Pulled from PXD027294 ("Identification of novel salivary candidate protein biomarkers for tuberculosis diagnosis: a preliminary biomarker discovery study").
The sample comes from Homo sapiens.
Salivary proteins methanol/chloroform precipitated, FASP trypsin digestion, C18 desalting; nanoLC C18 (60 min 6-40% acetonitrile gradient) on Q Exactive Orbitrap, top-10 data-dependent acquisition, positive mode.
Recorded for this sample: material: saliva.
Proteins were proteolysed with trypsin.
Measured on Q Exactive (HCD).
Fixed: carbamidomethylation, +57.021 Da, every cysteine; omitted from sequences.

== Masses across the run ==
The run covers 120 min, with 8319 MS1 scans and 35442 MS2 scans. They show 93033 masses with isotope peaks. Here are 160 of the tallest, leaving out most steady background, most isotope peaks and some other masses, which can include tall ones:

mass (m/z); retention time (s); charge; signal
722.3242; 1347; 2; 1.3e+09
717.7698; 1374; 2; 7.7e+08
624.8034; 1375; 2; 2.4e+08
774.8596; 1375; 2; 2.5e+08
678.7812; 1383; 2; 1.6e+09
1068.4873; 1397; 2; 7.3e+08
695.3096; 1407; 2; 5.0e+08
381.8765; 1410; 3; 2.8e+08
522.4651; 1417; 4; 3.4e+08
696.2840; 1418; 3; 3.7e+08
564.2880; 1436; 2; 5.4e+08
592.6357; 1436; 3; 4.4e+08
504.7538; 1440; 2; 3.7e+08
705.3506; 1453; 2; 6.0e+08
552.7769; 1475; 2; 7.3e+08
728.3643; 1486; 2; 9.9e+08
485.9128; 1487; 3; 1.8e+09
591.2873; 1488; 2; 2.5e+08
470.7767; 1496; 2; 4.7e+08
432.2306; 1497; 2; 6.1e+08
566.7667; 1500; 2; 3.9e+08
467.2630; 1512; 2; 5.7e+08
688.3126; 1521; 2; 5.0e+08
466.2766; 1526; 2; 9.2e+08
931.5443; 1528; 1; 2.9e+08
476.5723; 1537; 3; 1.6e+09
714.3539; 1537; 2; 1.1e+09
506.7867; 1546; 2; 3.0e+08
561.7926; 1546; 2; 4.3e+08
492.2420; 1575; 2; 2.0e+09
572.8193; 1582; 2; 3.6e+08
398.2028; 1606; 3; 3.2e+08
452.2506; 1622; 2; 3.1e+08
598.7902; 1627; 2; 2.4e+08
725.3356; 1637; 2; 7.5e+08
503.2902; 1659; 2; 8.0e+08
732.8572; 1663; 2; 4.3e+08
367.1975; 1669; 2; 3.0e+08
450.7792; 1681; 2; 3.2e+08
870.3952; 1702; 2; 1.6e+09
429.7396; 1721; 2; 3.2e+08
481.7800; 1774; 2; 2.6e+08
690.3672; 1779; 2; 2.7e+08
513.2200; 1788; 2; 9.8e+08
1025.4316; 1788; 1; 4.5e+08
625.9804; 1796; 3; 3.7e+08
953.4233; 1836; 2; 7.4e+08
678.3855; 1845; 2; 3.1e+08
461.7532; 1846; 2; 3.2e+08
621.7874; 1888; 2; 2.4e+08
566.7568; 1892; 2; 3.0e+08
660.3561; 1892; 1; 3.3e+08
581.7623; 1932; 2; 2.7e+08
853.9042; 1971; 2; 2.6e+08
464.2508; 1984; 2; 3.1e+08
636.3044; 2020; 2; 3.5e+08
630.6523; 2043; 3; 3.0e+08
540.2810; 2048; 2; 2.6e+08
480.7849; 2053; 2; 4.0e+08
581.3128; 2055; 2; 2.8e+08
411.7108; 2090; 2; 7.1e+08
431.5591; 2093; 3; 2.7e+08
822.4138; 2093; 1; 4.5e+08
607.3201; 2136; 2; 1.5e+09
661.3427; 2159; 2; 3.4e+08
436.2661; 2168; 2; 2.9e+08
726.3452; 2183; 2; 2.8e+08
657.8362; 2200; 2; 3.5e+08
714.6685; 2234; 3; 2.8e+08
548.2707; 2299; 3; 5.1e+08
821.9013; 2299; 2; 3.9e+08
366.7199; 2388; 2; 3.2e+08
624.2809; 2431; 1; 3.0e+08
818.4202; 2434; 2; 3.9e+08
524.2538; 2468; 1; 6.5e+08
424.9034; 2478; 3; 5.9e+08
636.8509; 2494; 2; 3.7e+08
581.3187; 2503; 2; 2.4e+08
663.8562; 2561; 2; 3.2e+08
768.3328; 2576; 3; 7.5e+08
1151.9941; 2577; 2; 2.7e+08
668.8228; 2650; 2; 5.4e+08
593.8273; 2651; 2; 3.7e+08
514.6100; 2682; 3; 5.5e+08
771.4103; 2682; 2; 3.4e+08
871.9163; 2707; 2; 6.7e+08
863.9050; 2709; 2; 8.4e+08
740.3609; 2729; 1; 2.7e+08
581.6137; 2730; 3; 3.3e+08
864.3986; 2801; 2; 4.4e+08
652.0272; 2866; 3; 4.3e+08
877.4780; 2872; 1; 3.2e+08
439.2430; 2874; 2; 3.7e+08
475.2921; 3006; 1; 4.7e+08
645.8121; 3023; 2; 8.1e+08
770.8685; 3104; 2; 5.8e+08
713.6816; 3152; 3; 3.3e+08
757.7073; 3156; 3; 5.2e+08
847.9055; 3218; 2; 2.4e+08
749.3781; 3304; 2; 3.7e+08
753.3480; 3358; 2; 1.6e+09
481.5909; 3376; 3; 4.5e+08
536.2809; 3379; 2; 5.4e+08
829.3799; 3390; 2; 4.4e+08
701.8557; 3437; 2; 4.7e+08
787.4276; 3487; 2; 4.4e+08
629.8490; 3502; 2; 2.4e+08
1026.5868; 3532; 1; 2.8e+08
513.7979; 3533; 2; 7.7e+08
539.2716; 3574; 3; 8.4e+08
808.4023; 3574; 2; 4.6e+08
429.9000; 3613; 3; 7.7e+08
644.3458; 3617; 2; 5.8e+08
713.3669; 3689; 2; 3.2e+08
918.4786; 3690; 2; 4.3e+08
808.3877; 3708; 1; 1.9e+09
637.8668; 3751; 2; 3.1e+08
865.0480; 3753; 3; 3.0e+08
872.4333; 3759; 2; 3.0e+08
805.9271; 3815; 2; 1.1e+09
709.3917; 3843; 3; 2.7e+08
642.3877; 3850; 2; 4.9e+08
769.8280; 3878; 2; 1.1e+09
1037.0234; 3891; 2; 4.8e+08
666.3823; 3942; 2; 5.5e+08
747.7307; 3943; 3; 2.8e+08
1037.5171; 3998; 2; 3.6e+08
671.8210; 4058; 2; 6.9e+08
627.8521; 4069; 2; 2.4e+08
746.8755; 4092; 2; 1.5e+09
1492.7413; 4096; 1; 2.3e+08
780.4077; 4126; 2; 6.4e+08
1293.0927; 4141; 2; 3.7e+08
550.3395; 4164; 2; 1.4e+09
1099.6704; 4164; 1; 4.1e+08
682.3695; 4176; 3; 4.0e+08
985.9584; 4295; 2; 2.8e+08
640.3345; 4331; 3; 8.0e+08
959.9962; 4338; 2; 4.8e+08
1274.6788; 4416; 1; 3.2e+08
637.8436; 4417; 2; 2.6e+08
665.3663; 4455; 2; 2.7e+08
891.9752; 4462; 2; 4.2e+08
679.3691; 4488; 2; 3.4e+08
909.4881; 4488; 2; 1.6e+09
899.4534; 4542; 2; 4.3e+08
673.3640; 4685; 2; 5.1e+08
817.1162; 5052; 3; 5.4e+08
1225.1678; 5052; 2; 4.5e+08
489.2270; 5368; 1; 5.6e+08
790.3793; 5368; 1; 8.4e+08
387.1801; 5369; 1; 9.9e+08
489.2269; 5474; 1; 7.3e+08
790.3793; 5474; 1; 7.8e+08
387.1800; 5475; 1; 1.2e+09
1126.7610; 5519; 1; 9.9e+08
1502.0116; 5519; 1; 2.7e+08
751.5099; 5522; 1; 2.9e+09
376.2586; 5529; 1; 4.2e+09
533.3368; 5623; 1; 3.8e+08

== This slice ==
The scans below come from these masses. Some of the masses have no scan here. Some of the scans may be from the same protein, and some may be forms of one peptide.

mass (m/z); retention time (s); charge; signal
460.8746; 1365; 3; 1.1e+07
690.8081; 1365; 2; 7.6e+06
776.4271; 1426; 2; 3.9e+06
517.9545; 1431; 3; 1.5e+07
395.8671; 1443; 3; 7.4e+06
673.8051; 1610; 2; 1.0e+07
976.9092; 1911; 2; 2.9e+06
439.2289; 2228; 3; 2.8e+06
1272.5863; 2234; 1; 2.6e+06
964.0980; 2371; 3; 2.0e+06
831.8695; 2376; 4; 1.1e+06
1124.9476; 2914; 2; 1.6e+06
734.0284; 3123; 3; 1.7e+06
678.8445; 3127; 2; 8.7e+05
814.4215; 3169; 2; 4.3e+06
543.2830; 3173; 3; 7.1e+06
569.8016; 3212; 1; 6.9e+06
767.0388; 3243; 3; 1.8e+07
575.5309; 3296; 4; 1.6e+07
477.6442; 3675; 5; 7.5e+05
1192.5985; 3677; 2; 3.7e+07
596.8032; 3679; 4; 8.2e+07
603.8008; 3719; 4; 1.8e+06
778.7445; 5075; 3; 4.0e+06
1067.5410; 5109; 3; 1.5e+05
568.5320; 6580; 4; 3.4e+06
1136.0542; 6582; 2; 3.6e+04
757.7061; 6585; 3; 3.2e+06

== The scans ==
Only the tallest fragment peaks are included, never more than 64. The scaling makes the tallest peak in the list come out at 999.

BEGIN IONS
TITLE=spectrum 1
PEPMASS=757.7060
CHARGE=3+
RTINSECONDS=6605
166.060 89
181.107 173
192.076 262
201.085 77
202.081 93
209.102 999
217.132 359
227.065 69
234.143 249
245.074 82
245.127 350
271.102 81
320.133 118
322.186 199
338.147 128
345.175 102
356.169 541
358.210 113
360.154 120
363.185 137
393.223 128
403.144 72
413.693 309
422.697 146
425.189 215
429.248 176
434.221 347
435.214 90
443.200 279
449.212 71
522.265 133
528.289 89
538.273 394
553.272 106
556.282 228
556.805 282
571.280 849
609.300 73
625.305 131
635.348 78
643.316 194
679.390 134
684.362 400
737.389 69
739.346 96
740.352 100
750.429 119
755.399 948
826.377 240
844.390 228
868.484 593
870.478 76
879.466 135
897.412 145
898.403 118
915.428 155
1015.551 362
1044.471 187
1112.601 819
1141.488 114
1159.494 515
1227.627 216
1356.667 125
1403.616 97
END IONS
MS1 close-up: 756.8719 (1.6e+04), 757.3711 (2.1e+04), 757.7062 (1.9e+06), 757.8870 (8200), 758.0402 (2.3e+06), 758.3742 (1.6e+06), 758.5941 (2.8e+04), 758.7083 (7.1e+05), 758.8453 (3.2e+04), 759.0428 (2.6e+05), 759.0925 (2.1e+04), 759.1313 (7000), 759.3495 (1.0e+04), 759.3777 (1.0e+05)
Sequence: AHFSISNSAEDPFIAIHAESK [99%]
What each peak is:
b2	209.102
y7	755.399
y5	571.280
y10	1112.601
y8	868.484
b3	356.169
b11	1159.494
y6	684.362
b5-H2O	538.273
y9	1015.551
int(PF-CO)	217.132
int(PF)	245.127
y4	434.221
b8-H2O++	413.693
y10++	556.805
b4	443.200
y2	234.143
b8-H2O	826.377
b8	844.390
b5	556.282
y11	1227.627
b4-H2O	425.189
int(AIH)	322.186
b6	643.316
b10	1044.471
int(PFIA)	429.248
a2	181.107
b9	915.428
b8++	422.697
b9-H2O	897.412
y3	363.185
int(PFIAIH)	679.390
b6-H2O	625.305
int(AIHA)	393.223
y12	1356.667
int(DPF)	360.154
b9-NH3	898.403
b11-H2O	1141.488
int(PFI)	358.210
y5-H2O	553.272
y3-H2O	345.175
b13	1403.616
b7-H2O	739.346
int(SN)	202.081
a5	528.289
int(ED)	245.074
int(AE)	201.085
int(SAED)	403.144
b9-H2O++	449.212
y7-H2O	737.389
int(ED-H2O)	227.065

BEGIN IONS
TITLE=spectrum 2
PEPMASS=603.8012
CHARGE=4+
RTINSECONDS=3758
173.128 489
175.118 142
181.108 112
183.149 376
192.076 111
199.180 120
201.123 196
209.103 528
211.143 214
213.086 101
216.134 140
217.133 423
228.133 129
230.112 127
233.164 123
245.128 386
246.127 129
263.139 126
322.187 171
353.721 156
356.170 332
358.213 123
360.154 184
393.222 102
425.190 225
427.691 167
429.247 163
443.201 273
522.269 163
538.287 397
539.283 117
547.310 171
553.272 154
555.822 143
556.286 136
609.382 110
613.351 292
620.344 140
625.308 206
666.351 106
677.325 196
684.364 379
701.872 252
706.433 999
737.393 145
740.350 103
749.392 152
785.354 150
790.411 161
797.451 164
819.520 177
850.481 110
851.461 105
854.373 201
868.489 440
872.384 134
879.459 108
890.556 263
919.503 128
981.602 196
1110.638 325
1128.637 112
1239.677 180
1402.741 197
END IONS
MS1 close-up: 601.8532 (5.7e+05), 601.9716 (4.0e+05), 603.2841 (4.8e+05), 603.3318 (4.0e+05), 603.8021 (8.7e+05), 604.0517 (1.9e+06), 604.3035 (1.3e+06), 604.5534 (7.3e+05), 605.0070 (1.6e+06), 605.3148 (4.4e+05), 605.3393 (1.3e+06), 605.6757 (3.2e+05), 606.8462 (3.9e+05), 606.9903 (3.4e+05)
Sequence: no reliable match

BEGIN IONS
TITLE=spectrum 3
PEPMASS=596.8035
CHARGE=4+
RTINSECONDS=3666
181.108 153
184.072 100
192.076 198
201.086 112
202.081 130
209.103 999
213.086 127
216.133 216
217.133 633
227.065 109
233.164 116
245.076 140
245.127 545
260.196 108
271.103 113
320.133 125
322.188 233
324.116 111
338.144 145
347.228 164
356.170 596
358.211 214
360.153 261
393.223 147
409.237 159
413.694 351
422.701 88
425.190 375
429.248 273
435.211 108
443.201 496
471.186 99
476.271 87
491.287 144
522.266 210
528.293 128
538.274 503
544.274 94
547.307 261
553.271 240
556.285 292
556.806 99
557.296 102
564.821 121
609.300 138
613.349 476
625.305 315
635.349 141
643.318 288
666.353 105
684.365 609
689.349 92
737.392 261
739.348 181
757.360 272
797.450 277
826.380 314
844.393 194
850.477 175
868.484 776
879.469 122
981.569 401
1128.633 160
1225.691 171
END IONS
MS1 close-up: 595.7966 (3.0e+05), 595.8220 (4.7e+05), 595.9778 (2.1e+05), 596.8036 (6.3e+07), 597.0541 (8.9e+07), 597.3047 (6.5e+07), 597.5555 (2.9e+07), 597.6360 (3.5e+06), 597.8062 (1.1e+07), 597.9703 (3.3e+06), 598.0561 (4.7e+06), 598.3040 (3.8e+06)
Compared with scan 1, this peptide measures about 113.09 Da heavier. Recurring here: that scan's b2, b3, b4, b5, b6, b8 and b8++. Shifted by that mass: scan 1's y2 to 347.228 (y3 here), y3 to 476.271 (y4 here), y4 to 547.307 (y5 here), y5 to 684.365 (y6 here), y6 to 797.450 (y7 here).
Sequence: AHFSISNSAEDPFIAIHAESKL [99%]
What each peak is:
b2	209.103
y8	868.484
int(PF-CO)	217.133
y6	684.365
b3	356.170
int(PF)	245.127
b5-H2O	538.274
b4	443.201
y11++	613.349
y9	981.569
b4-H2O	425.190
b8-H2O++	413.694
b6-H2O	625.305
b8-H2O	826.380
b5	556.285
b6	643.318
y7	797.450
int(PFIA)	429.248
b7	757.360
y5	547.307
int(DPF)	360.153
int(AIH)	322.188
int(SK)	216.133
int(PFI)	358.211
b8	844.393
b7-H2O	739.348
y8-H2O	850.477
y11	1225.691
y3	347.228
y10	1128.633
y11+++	409.237
a2	181.108
int(AIHA)	393.223
int(HAE)	338.144
y9++	491.287
int(ED)	245.076
int(SN)	202.081
a5	528.293
int(DP)	213.086
int(HAE-H2O)	320.133
y10++	564.821
int(AE)	201.086
int(ED-H2O)	227.065
y2	260.196
y6-H2O	666.353
int(SN-H2O)	184.072
b8++	422.701
y4	476.271

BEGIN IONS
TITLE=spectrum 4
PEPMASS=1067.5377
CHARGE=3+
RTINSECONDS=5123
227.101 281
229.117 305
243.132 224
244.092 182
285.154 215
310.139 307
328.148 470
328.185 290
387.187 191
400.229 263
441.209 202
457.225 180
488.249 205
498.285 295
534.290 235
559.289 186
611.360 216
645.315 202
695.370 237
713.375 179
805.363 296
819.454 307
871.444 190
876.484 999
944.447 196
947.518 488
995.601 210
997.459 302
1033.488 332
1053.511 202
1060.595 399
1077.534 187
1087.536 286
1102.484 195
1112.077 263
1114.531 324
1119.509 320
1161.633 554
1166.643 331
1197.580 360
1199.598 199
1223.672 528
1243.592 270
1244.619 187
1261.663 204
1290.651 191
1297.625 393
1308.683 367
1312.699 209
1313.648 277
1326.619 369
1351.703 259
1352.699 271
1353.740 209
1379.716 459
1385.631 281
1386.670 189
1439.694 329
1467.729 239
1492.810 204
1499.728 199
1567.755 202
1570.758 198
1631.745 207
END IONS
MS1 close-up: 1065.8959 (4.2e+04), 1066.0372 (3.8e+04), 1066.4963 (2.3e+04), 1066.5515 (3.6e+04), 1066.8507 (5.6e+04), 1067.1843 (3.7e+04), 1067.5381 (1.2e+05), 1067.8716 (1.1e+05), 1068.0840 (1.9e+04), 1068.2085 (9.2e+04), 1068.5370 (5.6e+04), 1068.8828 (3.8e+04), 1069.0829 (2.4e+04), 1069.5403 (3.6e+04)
Sequence: VLDELTLTRTDLEMQIESLNEELAYMK picked at isotope +3 [90%]
What each peak is:
y11	1326.619
y10	1197.580
y12	1439.694
y8	997.459
b3	328.185
y3	441.209
y13	1567.755
b15-NH3++	871.444
b4	457.225

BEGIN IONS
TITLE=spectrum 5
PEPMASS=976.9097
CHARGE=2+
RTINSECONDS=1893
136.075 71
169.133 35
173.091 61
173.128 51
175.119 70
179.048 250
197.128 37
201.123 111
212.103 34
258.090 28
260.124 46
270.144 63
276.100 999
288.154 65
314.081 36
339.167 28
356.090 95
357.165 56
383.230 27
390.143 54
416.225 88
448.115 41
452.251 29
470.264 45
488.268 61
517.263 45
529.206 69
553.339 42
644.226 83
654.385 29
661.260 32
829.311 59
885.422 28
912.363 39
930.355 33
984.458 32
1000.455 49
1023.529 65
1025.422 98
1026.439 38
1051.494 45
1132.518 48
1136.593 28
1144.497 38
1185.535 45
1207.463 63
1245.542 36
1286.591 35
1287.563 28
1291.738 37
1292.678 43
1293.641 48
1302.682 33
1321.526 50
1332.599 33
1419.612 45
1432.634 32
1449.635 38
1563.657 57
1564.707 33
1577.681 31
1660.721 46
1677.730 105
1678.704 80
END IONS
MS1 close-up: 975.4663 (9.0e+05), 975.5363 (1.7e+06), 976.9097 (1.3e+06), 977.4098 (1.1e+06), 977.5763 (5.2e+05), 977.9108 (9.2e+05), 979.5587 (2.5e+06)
Sequence: DLKPVCGDDGQTYNNPC [99%]
What each peak is:
y2	276.100
y1	179.048
a2	201.123
b15	1677.730
imm(Y)	136.075
b14	1563.657
y3	390.143
b9	1000.455
b15-NH3	1660.721
b11	1185.535
b5	553.339
int(CGDD)	448.115
b13	1449.635
int(PV)	197.128
b12	1286.591
int(PV-CO)	169.133
int(NP)	212.103
b13-NH3	1432.634
b8	885.422

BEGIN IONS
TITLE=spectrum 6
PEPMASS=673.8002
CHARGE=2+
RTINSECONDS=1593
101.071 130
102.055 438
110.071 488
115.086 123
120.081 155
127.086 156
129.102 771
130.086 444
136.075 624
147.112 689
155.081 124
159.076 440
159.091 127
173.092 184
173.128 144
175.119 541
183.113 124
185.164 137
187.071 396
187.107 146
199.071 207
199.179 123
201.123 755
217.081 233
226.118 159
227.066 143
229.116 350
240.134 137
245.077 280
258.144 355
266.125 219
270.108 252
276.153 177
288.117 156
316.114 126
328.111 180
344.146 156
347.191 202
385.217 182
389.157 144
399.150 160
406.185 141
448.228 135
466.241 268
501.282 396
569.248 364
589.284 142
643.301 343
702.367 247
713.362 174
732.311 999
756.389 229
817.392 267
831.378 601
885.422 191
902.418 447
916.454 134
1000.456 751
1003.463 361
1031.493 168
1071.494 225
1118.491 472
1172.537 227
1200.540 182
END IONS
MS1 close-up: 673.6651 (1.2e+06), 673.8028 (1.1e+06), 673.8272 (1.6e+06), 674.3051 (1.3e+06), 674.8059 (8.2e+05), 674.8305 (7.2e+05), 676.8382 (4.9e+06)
Sequence: DAEDVDLNHYR [99%]
What each peak is:
imm(Y)	136.075
y1	175.119
imm(H)	110.071
a2	159.076
imm(E)	102.055
b2	187.071
y6	817.392
y5	702.367
y8	1031.493
int(EDV)	344.146
a3	288.117
y4	589.284
y7	916.454
b3	316.114
Likely also present: RLDEELEDAEK/2 at m/z 673.82, with y1 147.112, y2 276.153, y3 347.191, b3 385.217, b5 643.301, b6 756.389, b8 1000.456, b9 1071.494, b10 1200.540

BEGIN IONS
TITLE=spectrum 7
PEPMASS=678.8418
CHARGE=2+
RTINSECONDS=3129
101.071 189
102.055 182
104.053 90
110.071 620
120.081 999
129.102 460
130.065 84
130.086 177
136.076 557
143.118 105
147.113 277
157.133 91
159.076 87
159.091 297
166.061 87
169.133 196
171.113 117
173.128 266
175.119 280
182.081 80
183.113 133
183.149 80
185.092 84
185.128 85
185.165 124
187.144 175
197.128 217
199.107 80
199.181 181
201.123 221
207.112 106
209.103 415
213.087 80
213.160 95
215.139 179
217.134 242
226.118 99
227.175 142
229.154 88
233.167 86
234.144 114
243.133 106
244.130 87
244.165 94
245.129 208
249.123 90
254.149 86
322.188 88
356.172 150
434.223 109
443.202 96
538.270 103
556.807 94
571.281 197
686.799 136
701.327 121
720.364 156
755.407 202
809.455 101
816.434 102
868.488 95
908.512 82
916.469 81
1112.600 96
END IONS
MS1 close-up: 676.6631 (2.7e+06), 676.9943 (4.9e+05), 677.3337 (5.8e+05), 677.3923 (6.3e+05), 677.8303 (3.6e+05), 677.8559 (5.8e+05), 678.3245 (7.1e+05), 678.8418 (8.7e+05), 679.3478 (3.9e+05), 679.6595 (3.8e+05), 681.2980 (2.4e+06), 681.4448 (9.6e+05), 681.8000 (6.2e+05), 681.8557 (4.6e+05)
Compared with scan 1, this peptide measures about 914.43 Da lighter. Shared peaks include that scan's y2, y4, y5, y7, y8, y10 and y10++.
Sequence: EDPFIAIHAESK [99%]
What each peak is:
imm(F)	120.081
imm(H)	110.071
y1-H2O	129.102
y1	147.113
y7	755.407
y5	571.281
a1	102.055
y1-NH3	130.086
y2	234.144
y4	434.223
y10	1112.600
y8	868.488
y10++	556.807
int(AIH)	322.188

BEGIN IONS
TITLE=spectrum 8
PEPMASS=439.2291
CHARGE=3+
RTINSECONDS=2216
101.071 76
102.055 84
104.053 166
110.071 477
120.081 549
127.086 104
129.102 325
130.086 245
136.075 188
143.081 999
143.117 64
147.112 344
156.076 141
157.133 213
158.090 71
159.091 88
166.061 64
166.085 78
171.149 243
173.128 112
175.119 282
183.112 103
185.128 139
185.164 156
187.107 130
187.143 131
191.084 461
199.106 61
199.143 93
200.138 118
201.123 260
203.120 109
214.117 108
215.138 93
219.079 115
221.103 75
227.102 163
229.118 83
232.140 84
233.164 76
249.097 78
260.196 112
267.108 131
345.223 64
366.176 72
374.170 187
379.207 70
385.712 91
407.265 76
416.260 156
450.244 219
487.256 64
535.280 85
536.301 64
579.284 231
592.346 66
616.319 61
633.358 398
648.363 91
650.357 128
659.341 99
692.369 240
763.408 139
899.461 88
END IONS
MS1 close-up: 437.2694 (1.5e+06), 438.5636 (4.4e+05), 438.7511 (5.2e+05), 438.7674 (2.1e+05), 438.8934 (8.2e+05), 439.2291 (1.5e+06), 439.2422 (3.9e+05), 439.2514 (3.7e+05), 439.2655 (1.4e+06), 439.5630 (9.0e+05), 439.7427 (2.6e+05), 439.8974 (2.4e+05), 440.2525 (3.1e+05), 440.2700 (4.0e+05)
Sequence: SMVVEHPEFLK [99%]
What each peak is:
imm(F)	120.081
imm(H)	110.071
a2	191.084
y5	633.358
y1	147.112
y1-H2O	129.102
y1-NH3	130.086
int(PEF)	374.170
imm(M)	104.053
b2	219.079
y2	260.196
y6++	385.712
y7	899.461
imm(E)	102.055
y3	407.265
int(VEH)	366.176
int(PEFL)	487.256
y4	536.301

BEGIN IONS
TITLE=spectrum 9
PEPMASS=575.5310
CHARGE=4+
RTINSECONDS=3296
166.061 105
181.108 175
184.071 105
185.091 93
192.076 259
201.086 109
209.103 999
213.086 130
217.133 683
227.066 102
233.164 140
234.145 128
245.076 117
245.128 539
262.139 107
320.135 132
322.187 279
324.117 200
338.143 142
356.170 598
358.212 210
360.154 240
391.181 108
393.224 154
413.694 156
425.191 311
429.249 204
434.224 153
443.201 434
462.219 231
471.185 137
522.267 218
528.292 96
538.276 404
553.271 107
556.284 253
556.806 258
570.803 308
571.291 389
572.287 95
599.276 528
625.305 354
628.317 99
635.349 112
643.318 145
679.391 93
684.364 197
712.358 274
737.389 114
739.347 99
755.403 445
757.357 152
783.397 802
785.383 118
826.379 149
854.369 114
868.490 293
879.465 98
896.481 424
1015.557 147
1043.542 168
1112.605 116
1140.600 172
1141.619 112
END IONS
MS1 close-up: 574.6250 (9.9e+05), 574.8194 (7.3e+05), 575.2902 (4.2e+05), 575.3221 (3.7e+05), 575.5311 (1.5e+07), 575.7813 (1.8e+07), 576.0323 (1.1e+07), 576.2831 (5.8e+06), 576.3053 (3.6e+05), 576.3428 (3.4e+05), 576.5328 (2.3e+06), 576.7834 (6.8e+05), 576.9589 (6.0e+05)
Relative to scan 1, this peptide measures about 28.00 Da heavier. The peaks in common include scan 1's b2, b3, b4, b5 and b6. Shifted by that mass: scan 1's y2 to 262.139, y3 to 391.181, y4 to 462.219, y5 to 599.276, y6 to 712.358.
Sequence: AHFSISNSAEDPFIAIHAES(+27.99)K [80%]
What each peak is:
b2	209.103
y7	783.397
int(PF-CO)	217.133
b3	356.170
int(PF)	245.128
y5	599.276
b4	443.201
y8	896.481
b5-H2O	538.276
b6-H2O	625.305
b4-H2O	425.191
y10++	570.803
int(AIH)	322.187
y6	712.358
b5	556.284
int(DPF)	360.154
y4	462.219
int(PFI)	358.212
int(PFIA)	429.249
a2	181.108
y10	1140.600
y9	1043.542
b8-H2O++	413.694
int(AIHA)	393.224
b7	757.357
b8-H2O	826.379
b6	643.318
int(HAE)	338.143
int(HAE-H2O)	320.135
int(DP)	213.086
int(ED)	245.076
int(AE)	201.086
y3	391.181
y2	262.139
int(ED-H2O)	227.066
y11++	628.317
b7-H2O	739.347
a5	528.292
int(DP-CO)	185.091
int(PFIAIH)	679.391

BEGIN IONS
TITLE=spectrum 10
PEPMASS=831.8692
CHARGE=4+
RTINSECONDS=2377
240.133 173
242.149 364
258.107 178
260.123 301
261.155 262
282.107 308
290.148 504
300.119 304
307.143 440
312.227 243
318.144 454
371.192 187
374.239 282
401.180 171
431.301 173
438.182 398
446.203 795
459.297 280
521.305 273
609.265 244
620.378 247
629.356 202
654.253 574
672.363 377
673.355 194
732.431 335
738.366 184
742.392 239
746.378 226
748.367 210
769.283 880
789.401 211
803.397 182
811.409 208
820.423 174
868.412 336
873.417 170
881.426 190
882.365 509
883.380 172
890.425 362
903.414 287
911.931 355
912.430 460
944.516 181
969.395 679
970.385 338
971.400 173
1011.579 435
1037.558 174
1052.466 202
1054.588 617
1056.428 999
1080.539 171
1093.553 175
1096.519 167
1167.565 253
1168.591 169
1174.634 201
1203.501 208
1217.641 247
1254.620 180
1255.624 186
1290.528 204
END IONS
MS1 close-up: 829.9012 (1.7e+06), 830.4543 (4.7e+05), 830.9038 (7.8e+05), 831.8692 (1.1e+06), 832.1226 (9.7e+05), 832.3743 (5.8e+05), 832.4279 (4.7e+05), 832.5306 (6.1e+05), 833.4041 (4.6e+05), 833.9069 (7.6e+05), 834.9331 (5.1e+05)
Sequence: LQEKPSHVRASQ(+0.98)EEDSPDSFSSLDSEMCK [65%]; else LQEKPSHVR(+0.98)ASQEEDSPDSFSSLDSEMCK [15%]
Localization is not certain.
What each peak is (top candidate):
y9	1056.428
y6	769.283
y8	969.395
y5	654.253
y7	882.365
b16++ iso1	912.430
y2	307.143
y3	438.182
b2	242.149
b16++	911.931
b15++	868.412
int(DSP-H2O)	282.107
int(DSP)	300.119
b16-NH3++	903.414
b13++	746.378
y10	1203.501
y11	1290.528
b3	371.192
b7-NH3	803.397
b7	820.423

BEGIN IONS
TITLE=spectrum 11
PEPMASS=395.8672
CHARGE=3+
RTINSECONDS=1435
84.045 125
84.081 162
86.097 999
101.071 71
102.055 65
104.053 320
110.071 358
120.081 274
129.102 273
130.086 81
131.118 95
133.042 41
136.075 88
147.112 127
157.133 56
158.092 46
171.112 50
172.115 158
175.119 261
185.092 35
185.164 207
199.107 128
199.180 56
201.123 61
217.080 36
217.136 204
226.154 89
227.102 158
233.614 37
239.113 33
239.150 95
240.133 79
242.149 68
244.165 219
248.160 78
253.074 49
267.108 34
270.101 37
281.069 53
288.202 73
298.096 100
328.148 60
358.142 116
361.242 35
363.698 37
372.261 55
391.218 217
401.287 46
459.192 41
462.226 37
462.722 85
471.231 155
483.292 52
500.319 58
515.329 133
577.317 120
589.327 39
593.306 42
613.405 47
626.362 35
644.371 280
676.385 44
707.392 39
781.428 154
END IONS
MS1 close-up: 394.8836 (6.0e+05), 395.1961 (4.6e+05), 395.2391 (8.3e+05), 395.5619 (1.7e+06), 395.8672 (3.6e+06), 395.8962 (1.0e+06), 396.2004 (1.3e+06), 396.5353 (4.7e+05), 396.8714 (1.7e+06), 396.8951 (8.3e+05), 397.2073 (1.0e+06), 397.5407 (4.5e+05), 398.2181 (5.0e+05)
Sequence: MLCHENLIR [99%]
What each peak is:
imm(L/I)	86.097
imm(H)	110.071
imm(M)	104.053
y5	644.371
y1	175.119
y6++	391.218
a2	217.136
y7++	471.231
y6	781.428
y4	515.329
imm(E-H2O)	84.045
int(CH)	298.096
y7-NH3++	462.722
y2	288.202
imm(E)	102.055
y3	401.287
y1-NH3	158.092
imm(C(cam))	133.042
int(CH-CO)	270.101
y7-H2O++	462.226
y5-H2O	626.362
int(HE)	267.108
int(HE-CO)	239.113

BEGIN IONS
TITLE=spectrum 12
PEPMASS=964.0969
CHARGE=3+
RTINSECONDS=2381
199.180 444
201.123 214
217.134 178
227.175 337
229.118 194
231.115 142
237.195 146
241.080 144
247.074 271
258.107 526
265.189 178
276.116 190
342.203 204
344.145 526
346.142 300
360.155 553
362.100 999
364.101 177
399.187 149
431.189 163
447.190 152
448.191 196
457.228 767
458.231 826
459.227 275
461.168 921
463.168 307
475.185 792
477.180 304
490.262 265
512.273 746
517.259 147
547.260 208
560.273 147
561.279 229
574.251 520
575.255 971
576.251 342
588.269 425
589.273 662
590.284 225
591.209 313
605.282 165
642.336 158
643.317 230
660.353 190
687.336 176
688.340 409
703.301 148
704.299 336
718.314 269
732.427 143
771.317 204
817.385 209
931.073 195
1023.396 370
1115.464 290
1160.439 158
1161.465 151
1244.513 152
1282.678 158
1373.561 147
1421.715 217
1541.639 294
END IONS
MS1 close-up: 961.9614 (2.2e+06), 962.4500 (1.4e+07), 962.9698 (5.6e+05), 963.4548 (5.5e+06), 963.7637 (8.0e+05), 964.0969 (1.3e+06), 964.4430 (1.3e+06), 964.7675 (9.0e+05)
Sequence: VPFDAATLHTSTAM(+15.99)AAQHGMDDDGTGQK picked at isotope +1 [55%]
What each peak is:
y9-NH3++	475.185
y6-NH3 iso1	589.273
y6-NH3	588.269
y10	1023.396
y7-NH3 iso1	704.299
b4	459.227
y5	490.262
y6	605.282
y7-NH3	703.301

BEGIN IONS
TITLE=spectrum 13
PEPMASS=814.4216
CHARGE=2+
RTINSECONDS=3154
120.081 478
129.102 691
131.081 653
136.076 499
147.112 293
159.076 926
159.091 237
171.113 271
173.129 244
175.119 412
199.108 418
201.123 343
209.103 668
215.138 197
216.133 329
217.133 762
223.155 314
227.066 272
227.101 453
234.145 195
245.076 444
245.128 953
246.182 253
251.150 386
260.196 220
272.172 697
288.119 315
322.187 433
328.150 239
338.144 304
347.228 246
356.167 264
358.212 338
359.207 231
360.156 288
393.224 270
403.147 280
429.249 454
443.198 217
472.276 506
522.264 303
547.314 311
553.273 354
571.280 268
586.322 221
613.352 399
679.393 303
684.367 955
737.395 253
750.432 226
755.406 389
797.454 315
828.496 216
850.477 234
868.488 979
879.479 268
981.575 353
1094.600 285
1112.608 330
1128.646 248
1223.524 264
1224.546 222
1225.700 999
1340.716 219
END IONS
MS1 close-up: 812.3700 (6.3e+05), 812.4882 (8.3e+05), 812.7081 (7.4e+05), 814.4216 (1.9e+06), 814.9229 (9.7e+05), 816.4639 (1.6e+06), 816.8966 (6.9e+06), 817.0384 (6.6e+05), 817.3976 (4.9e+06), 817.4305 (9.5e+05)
Compared with scan 3, the neutral mass is about 756.36 Da lighter. Recurring here: that scan's y5, y6, y7, y8, y9, y10, y11 and y11++.
Sequence: SAEDPFIAIHAESKL [99%]
What each peak is:
y11	1225.700
y8	868.488
y6	684.367
b2	159.076
a2	131.081
imm(F)	120.081
int(PFIA)	429.249
int(AIH)	322.187
y11++	613.352
y9	981.575
int(PFI)	358.212
b3	288.119
y7	797.454
y5	547.314
int(HAE)	338.144
int(PFIAIH)	679.393
int(DPF)	360.156
b4	403.147
int(AIHA)	393.224
y10	1128.646
y3	347.228
y8-H2O	850.477
y2	260.196
y12	1340.716

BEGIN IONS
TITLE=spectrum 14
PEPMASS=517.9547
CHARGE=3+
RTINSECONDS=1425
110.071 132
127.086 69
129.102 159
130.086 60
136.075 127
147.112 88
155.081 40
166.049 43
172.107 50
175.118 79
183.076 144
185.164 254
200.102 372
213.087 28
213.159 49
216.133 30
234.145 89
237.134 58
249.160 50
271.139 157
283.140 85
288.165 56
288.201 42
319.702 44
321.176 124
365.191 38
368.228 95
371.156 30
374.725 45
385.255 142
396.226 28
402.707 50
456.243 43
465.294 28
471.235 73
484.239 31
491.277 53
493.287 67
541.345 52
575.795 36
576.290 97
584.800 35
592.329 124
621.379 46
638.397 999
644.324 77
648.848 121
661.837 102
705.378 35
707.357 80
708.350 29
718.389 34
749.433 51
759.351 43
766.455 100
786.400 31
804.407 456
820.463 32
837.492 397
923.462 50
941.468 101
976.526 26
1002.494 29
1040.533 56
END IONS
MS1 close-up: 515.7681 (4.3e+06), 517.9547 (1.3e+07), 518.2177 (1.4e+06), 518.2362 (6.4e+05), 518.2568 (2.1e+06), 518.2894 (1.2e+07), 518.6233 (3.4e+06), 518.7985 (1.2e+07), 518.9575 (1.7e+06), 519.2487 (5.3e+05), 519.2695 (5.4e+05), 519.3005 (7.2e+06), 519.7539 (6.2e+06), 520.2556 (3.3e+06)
Sequence: (+43.01)-VLKQVHPDTGISSK [45%]; else VLK(+43.01)QVHPDTGISSK [40%]
Localization is not certain.
What each peak is (top candidate):
y8	804.407
y1-H2O	129.102
imm(H)	110.071
y3	321.176
y6	592.329
y12++	648.848
y9	941.468
y11-NH3++	576.290
y2	234.145
y1	147.112
y7	707.357
y9++	471.235
int(KQVH)	493.287
y1-NH3	130.086
y10	1040.533
y5	491.277
y8++	402.707
y9-H2O	923.462
b6++	374.725
int(QVH)	365.191
y11-H2O++	575.795
y11++	584.800
int(PDTGI)	484.239
y8-H2O	786.400
y2-H2O	216.133
int(PDTG)	371.156

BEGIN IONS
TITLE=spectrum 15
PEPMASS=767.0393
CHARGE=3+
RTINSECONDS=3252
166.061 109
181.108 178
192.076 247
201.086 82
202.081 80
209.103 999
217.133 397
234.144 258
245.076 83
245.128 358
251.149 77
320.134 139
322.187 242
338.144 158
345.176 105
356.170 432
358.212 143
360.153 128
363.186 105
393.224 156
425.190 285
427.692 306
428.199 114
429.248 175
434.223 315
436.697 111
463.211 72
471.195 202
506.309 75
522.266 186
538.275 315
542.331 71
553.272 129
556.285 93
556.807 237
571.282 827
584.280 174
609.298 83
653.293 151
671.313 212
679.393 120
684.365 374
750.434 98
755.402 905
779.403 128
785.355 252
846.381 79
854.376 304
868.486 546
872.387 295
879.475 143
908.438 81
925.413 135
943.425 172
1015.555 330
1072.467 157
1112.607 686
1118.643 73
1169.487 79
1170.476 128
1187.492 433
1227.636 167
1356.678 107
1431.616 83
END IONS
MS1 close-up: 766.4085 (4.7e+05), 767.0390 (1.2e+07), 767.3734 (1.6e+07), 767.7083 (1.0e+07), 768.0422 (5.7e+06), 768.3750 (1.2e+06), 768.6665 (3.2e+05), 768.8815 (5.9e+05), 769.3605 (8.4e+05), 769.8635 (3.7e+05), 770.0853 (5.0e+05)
Relative to scan 1, this peptide measures about 28.00 Da heavier. Recurring here: that scan's y6, y7, y8, y9, y10, y10++, y11 and y12. Moved by the same mass, divided by the ion's charge: scan 1's b6 to 671.313, b8 to 872.387, b8++ to 436.697, b9 to 943.425, b10 to 1072.467.
Sequence: AHFSIS(+27.99)NSAEDPFIAIHAESK [75%]; else AHFS(+27.99)ISNSAEDPFIAIHAESK [10%]
Localization is not certain.
What each peak is (top candidate):
b2	209.103
y7	755.402
y5	571.282
y10	1112.607
y8	868.486
b11	1187.492
b3	356.170
int(PF-CO)	217.133
y6	684.365
int(PF)	245.128
y9	1015.555
y4	434.223
b5-H2O	538.275
b8-H2O++	427.692
b8-H2O	854.376
b8	872.387
b4-H2O	425.190
y2	234.144
b7	785.355
int(AIH)	322.187
y10++	556.807
b6	671.313
a2	181.108
int(PFIA)	429.248
b9	943.425
y11	1227.636
int(HAE)	338.144
b10	1072.467
int(AIHA)	393.224
int(PFI)	358.212
int(HAE-H2O)	320.134
b9-H2O	925.413
y5-H2O	553.272
int(DPF)	360.153
b11-NH3	1170.476
int(PFIAIH)	679.393
b8++	436.697
y12	1356.678
y3	363.186
y3-H2O	345.176
b5	556.285
int(ED)	245.076
b13	1431.616
int(AE)	201.086
int(NS)	202.081
b11-H2O	1169.487
int(IH)	251.149
b9-H2O++	463.211
int(PFIAI)	542.331

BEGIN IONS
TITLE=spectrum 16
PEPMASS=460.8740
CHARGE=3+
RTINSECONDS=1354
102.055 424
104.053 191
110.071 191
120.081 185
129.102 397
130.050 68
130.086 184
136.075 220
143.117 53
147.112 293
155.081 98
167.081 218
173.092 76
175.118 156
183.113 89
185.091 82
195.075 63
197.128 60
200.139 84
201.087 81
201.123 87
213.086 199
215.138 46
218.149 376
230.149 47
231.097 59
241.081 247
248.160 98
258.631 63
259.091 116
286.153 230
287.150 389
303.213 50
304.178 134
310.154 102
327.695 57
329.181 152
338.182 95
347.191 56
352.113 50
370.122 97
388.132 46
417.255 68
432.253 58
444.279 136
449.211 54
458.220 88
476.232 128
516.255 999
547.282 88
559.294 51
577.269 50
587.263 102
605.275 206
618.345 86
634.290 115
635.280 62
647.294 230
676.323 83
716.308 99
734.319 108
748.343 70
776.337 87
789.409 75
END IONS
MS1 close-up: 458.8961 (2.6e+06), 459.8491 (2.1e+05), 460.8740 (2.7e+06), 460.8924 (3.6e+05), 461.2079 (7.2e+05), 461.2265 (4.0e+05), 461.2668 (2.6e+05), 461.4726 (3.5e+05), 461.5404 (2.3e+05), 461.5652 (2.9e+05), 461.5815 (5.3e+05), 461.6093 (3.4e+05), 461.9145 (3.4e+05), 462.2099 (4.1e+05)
Sequence: FRPDMEEEEAK [99%]
What each peak is:
b4	516.255
imm(E)	102.055
y1-H2O	129.102
b2-NH3	287.150
y2	218.149
y1	147.112
int(EE-H2O)	241.081
b5	647.294
y5	605.275
int(PD)	213.086
imm(M)	104.053
imm(F)	120.081
y1-NH3	130.086
y3-H2O	329.181
b2	304.178
y4	476.232
int(EE)	259.091
y6	734.319
y5-H2O	587.263
y6-H2O	716.308
int(EEE-H2O)	370.122
y4-H2O	458.220
b6	776.337
y2-NH3	201.123
y2-H2O	200.139
int(PD-CO)	185.091
int(EA)	201.087
int(EA-CO)	173.092
a6	748.343
b4++	258.631
int(EE-CO)	231.097
y3	347.191
int(EEE)	388.132

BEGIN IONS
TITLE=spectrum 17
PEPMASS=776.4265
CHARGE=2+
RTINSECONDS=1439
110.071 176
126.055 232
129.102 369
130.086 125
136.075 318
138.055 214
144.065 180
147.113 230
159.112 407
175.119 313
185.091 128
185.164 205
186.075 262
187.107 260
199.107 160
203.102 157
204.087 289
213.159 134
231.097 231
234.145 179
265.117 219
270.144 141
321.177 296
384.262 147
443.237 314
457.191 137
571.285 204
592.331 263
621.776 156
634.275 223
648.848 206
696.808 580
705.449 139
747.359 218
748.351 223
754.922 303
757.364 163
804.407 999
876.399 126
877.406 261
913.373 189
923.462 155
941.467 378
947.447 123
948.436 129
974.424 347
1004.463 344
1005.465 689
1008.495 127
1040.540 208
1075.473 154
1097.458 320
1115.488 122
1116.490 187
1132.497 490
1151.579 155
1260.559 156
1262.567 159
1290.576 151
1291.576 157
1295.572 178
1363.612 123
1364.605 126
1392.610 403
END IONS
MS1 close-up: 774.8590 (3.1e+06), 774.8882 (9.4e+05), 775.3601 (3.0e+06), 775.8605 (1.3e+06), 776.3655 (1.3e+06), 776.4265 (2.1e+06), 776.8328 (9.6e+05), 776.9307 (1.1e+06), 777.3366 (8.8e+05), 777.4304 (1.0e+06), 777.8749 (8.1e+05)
Sequence: VLK(+43.01)QVHPDTGISSK [80%]; else (+43.01)-VLKQVHPDTGISSK [10%]
Localization is not certain.
What each peak is (top candidate):
y8	804.407
y9	941.467
y1-H2O	129.102
y3	321.177
y6	592.331
y1	147.113
y10	1040.540
a2	185.164
y2	234.145
imm(H)	110.071
y9-H2O	923.462
y11-NH3	1151.579
b3	384.262
b2	213.159
y1-NH3	130.086

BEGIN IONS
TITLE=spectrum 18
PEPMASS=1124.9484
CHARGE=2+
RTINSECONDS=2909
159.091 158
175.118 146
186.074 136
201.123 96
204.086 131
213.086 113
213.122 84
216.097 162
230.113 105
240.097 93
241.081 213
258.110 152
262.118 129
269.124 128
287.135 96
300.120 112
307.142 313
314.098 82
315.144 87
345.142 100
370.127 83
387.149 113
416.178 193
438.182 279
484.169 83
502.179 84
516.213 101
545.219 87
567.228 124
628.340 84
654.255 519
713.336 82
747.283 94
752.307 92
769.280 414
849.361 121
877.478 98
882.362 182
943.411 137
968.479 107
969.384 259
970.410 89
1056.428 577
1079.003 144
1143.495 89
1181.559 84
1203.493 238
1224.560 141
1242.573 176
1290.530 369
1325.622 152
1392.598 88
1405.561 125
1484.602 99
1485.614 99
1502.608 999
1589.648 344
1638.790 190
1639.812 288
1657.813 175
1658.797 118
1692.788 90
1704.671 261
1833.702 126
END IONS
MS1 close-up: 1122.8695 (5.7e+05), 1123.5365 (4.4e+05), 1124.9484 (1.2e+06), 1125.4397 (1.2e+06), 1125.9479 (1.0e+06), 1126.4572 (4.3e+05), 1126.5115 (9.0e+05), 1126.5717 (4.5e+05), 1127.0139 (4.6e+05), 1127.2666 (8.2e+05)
Sequence: ASQEEDSPDSFSSLDSEMCK [99%]
What each peak is:
y13	1502.608
y9	1056.428
y5	654.255
y6	769.280
y11	1290.530
y14	1589.648
y2	307.142
y3	438.182
y15	1704.671
y8	969.384
y10	1203.493
b4	416.178
y7	882.362
int(SQ)	216.097
b3-H2O	269.124
y16	1833.702
y12	1405.561
y4	567.228
int(PD)	213.086
int(QEE)	387.149
int(DSP)	300.120
int(SQE)	345.142
y13-H2O	1484.602
y13-H2O iso1	1485.614
int(SL)	201.123
b3	287.135
b7	747.283
b5	545.219
int(QEED)	502.179

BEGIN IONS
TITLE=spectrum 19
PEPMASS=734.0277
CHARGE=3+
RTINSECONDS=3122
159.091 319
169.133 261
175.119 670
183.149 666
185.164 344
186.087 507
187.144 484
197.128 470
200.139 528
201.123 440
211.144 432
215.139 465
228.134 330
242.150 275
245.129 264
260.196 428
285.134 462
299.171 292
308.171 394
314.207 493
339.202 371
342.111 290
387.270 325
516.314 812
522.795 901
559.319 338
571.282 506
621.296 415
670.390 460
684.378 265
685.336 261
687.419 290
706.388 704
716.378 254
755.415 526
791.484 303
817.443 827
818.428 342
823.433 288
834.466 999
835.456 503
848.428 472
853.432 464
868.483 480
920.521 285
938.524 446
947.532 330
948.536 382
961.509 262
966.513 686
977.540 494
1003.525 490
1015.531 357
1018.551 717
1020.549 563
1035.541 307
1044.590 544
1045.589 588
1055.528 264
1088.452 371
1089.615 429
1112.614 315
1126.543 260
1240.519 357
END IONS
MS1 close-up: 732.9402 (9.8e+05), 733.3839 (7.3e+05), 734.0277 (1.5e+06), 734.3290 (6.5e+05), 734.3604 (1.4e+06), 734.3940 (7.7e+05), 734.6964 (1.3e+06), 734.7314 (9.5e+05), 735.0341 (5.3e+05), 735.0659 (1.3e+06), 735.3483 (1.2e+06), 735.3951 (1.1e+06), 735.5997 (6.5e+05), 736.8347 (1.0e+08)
Against scan 1, this peptide measures about 71.03 Da lighter. The peaks in common include that scan's y5, y6, y7, y8 and y10. Moved by the same mass: scan 1's b3 to 285.134 (b2 here), b11 to 1088.452 (b10 here).
Sequence: HFSISNSAEDPFIAIHAESK [80%]
What each peak is:
y7	755.415
y5	571.282
y8	868.483
b2	285.134
b10	1088.452
y10	1112.614
y6	684.378

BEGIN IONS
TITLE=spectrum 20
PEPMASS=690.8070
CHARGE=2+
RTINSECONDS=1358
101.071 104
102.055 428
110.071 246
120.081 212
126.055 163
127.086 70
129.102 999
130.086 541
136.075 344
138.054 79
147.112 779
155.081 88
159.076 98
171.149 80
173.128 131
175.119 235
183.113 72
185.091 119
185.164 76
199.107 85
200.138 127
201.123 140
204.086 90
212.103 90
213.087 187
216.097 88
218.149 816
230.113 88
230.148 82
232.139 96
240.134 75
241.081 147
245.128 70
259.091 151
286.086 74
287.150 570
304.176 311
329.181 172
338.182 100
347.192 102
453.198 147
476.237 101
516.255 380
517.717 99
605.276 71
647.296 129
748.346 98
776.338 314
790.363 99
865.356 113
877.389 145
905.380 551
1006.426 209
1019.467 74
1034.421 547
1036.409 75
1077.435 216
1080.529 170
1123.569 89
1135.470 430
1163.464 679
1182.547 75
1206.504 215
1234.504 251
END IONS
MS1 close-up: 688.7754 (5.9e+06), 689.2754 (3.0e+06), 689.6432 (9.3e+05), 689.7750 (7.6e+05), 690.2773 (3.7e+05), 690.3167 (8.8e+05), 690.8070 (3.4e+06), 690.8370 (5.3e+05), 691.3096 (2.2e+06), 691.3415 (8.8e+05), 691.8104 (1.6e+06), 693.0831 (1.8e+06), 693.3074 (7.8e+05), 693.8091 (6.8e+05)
Same neutral mass as scan 16, at another charge and at about the same time. The peaks in common include scan 16's b4, b5, b6, y1, y2, y3, y4 and y5.
Sequence: FRPDMEEEEAK [99%]
What each peak is:
y1-H2O	129.102
y2	218.149
y1	147.112
b9	1163.464
b2-NH3	287.150
b7	905.380
b8	1034.421
y1-NH3	130.086
a9	1135.470
imm(E)	102.055
b4	516.255
b6	776.338
b2	304.176
b10	1234.504
y9	1077.435
a10	1206.504
imm(F)	120.081
a8	1006.426
int(PD)	213.087
y3-H2O	329.181
int(EE)	259.091
int(EE-H2O)	241.081
b7++	453.198
a7	877.389
y2-NH3	201.123
b5	647.296
y2-H2O	200.138
int(PD-CO)	185.091
y7	865.356
y3	347.192
y4	476.237
b8++	517.717
a6	748.346
y5	605.276

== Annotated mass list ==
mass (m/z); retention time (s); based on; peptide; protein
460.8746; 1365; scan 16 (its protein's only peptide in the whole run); FRPDMEEEEAK; PSMB7 (rests on one peptide)
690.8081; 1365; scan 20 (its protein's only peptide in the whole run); FRPDMEEEEAK; PSMB7 (rests on one peptide)
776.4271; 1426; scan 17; VLK(+43.01)QVHPDTGISSK (site uncertain); H2BC5 (or a close relative)
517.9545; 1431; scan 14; (+43.01)-VLKQVHPDTGISSK (site uncertain); H2BC5 (or a close relative)
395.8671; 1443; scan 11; MLCHENLIR; SPINK5
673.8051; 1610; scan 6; DAEDVDLNHYR; PPP1R7
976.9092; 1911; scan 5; DLKPVCGDDGQTYNNPC; SPINK5
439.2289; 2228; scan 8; SMVVEHPEFLK; GSN
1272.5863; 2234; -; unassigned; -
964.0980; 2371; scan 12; VPFDAATLHTSTAM(+15.99)AAQHGMDDDGTGQK picked at isotope +1 (uncertain); GSN, if the peptide is right
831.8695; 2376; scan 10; LQEKPSHVRASQ(+0.98)EEDSPDSFSSLDSEMCK (site uncertain); SPINK5
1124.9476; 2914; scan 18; ASQEEDSPDSFSSLDSEMCK; SPINK5
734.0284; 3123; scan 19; HFSISNSAEDPFIAIHAESK (uncertain); AMY1A (or a close relative), if the peptide is right
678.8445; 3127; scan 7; EDPFIAIHAESK; AMY1A (or a close relative)
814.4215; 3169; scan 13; SAEDPFIAIHAESKL; AMY1A (or a close relative)
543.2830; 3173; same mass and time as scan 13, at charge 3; SAEDPFIAIHAESKL; AMY1A (or a close relative)
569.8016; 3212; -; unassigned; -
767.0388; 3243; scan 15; AHFSIS(+27.99)NSAEDPFIAIHAESK (site uncertain); AMY1A (or a close relative)
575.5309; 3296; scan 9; AHFSISNSAEDPFIAIHAES(+27.99)K (uncertain); AMY1A (or a close relative), if the peptide is right
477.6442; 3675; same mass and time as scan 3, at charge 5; AHFSISNSAEDPFIAIHAESKL; AMY1A (or a close relative)
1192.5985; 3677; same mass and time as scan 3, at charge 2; AHFSISNSAEDPFIAIHAESKL; AMY1A (or a close relative)
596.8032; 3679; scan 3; AHFSISNSAEDPFIAIHAESKL; AMY1A (or a close relative)
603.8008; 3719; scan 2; unassigned; -
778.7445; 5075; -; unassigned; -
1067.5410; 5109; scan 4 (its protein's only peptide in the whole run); VLDELTLTRTDLEMQIESLNEELAYMK picked at isotope +3; KRT12 (or a close relative), a contaminant (rests on one peptide)
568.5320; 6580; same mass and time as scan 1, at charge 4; AHFSISNSAEDPFIAIHAESK; AMY1A (or a close relative)
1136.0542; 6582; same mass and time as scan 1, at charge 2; AHFSISNSAEDPFIAIHAESK; AMY1A (or a close relative)
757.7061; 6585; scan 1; AHFSISNSAEDPFIAIHAESK; AMY1A (or a close relative)

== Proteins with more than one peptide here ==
- Scans 1, 3, 7, 13 and 15: 4 peptides of Alpha-amylase 1A (AMY1A, P0DUB6). These scans cover residues 490-511 of its 511 residues. Each could also come from a close relative. Scans 9 and 19 may belong here too.
- Scans 5, 10, 11 and 18: 4 peptides of Serine protease inhibitor Kazal-type 5 (SPINK5, Q9NQ38). These scans cover residues 966-994 and 1009-1034 of its 1064 residues.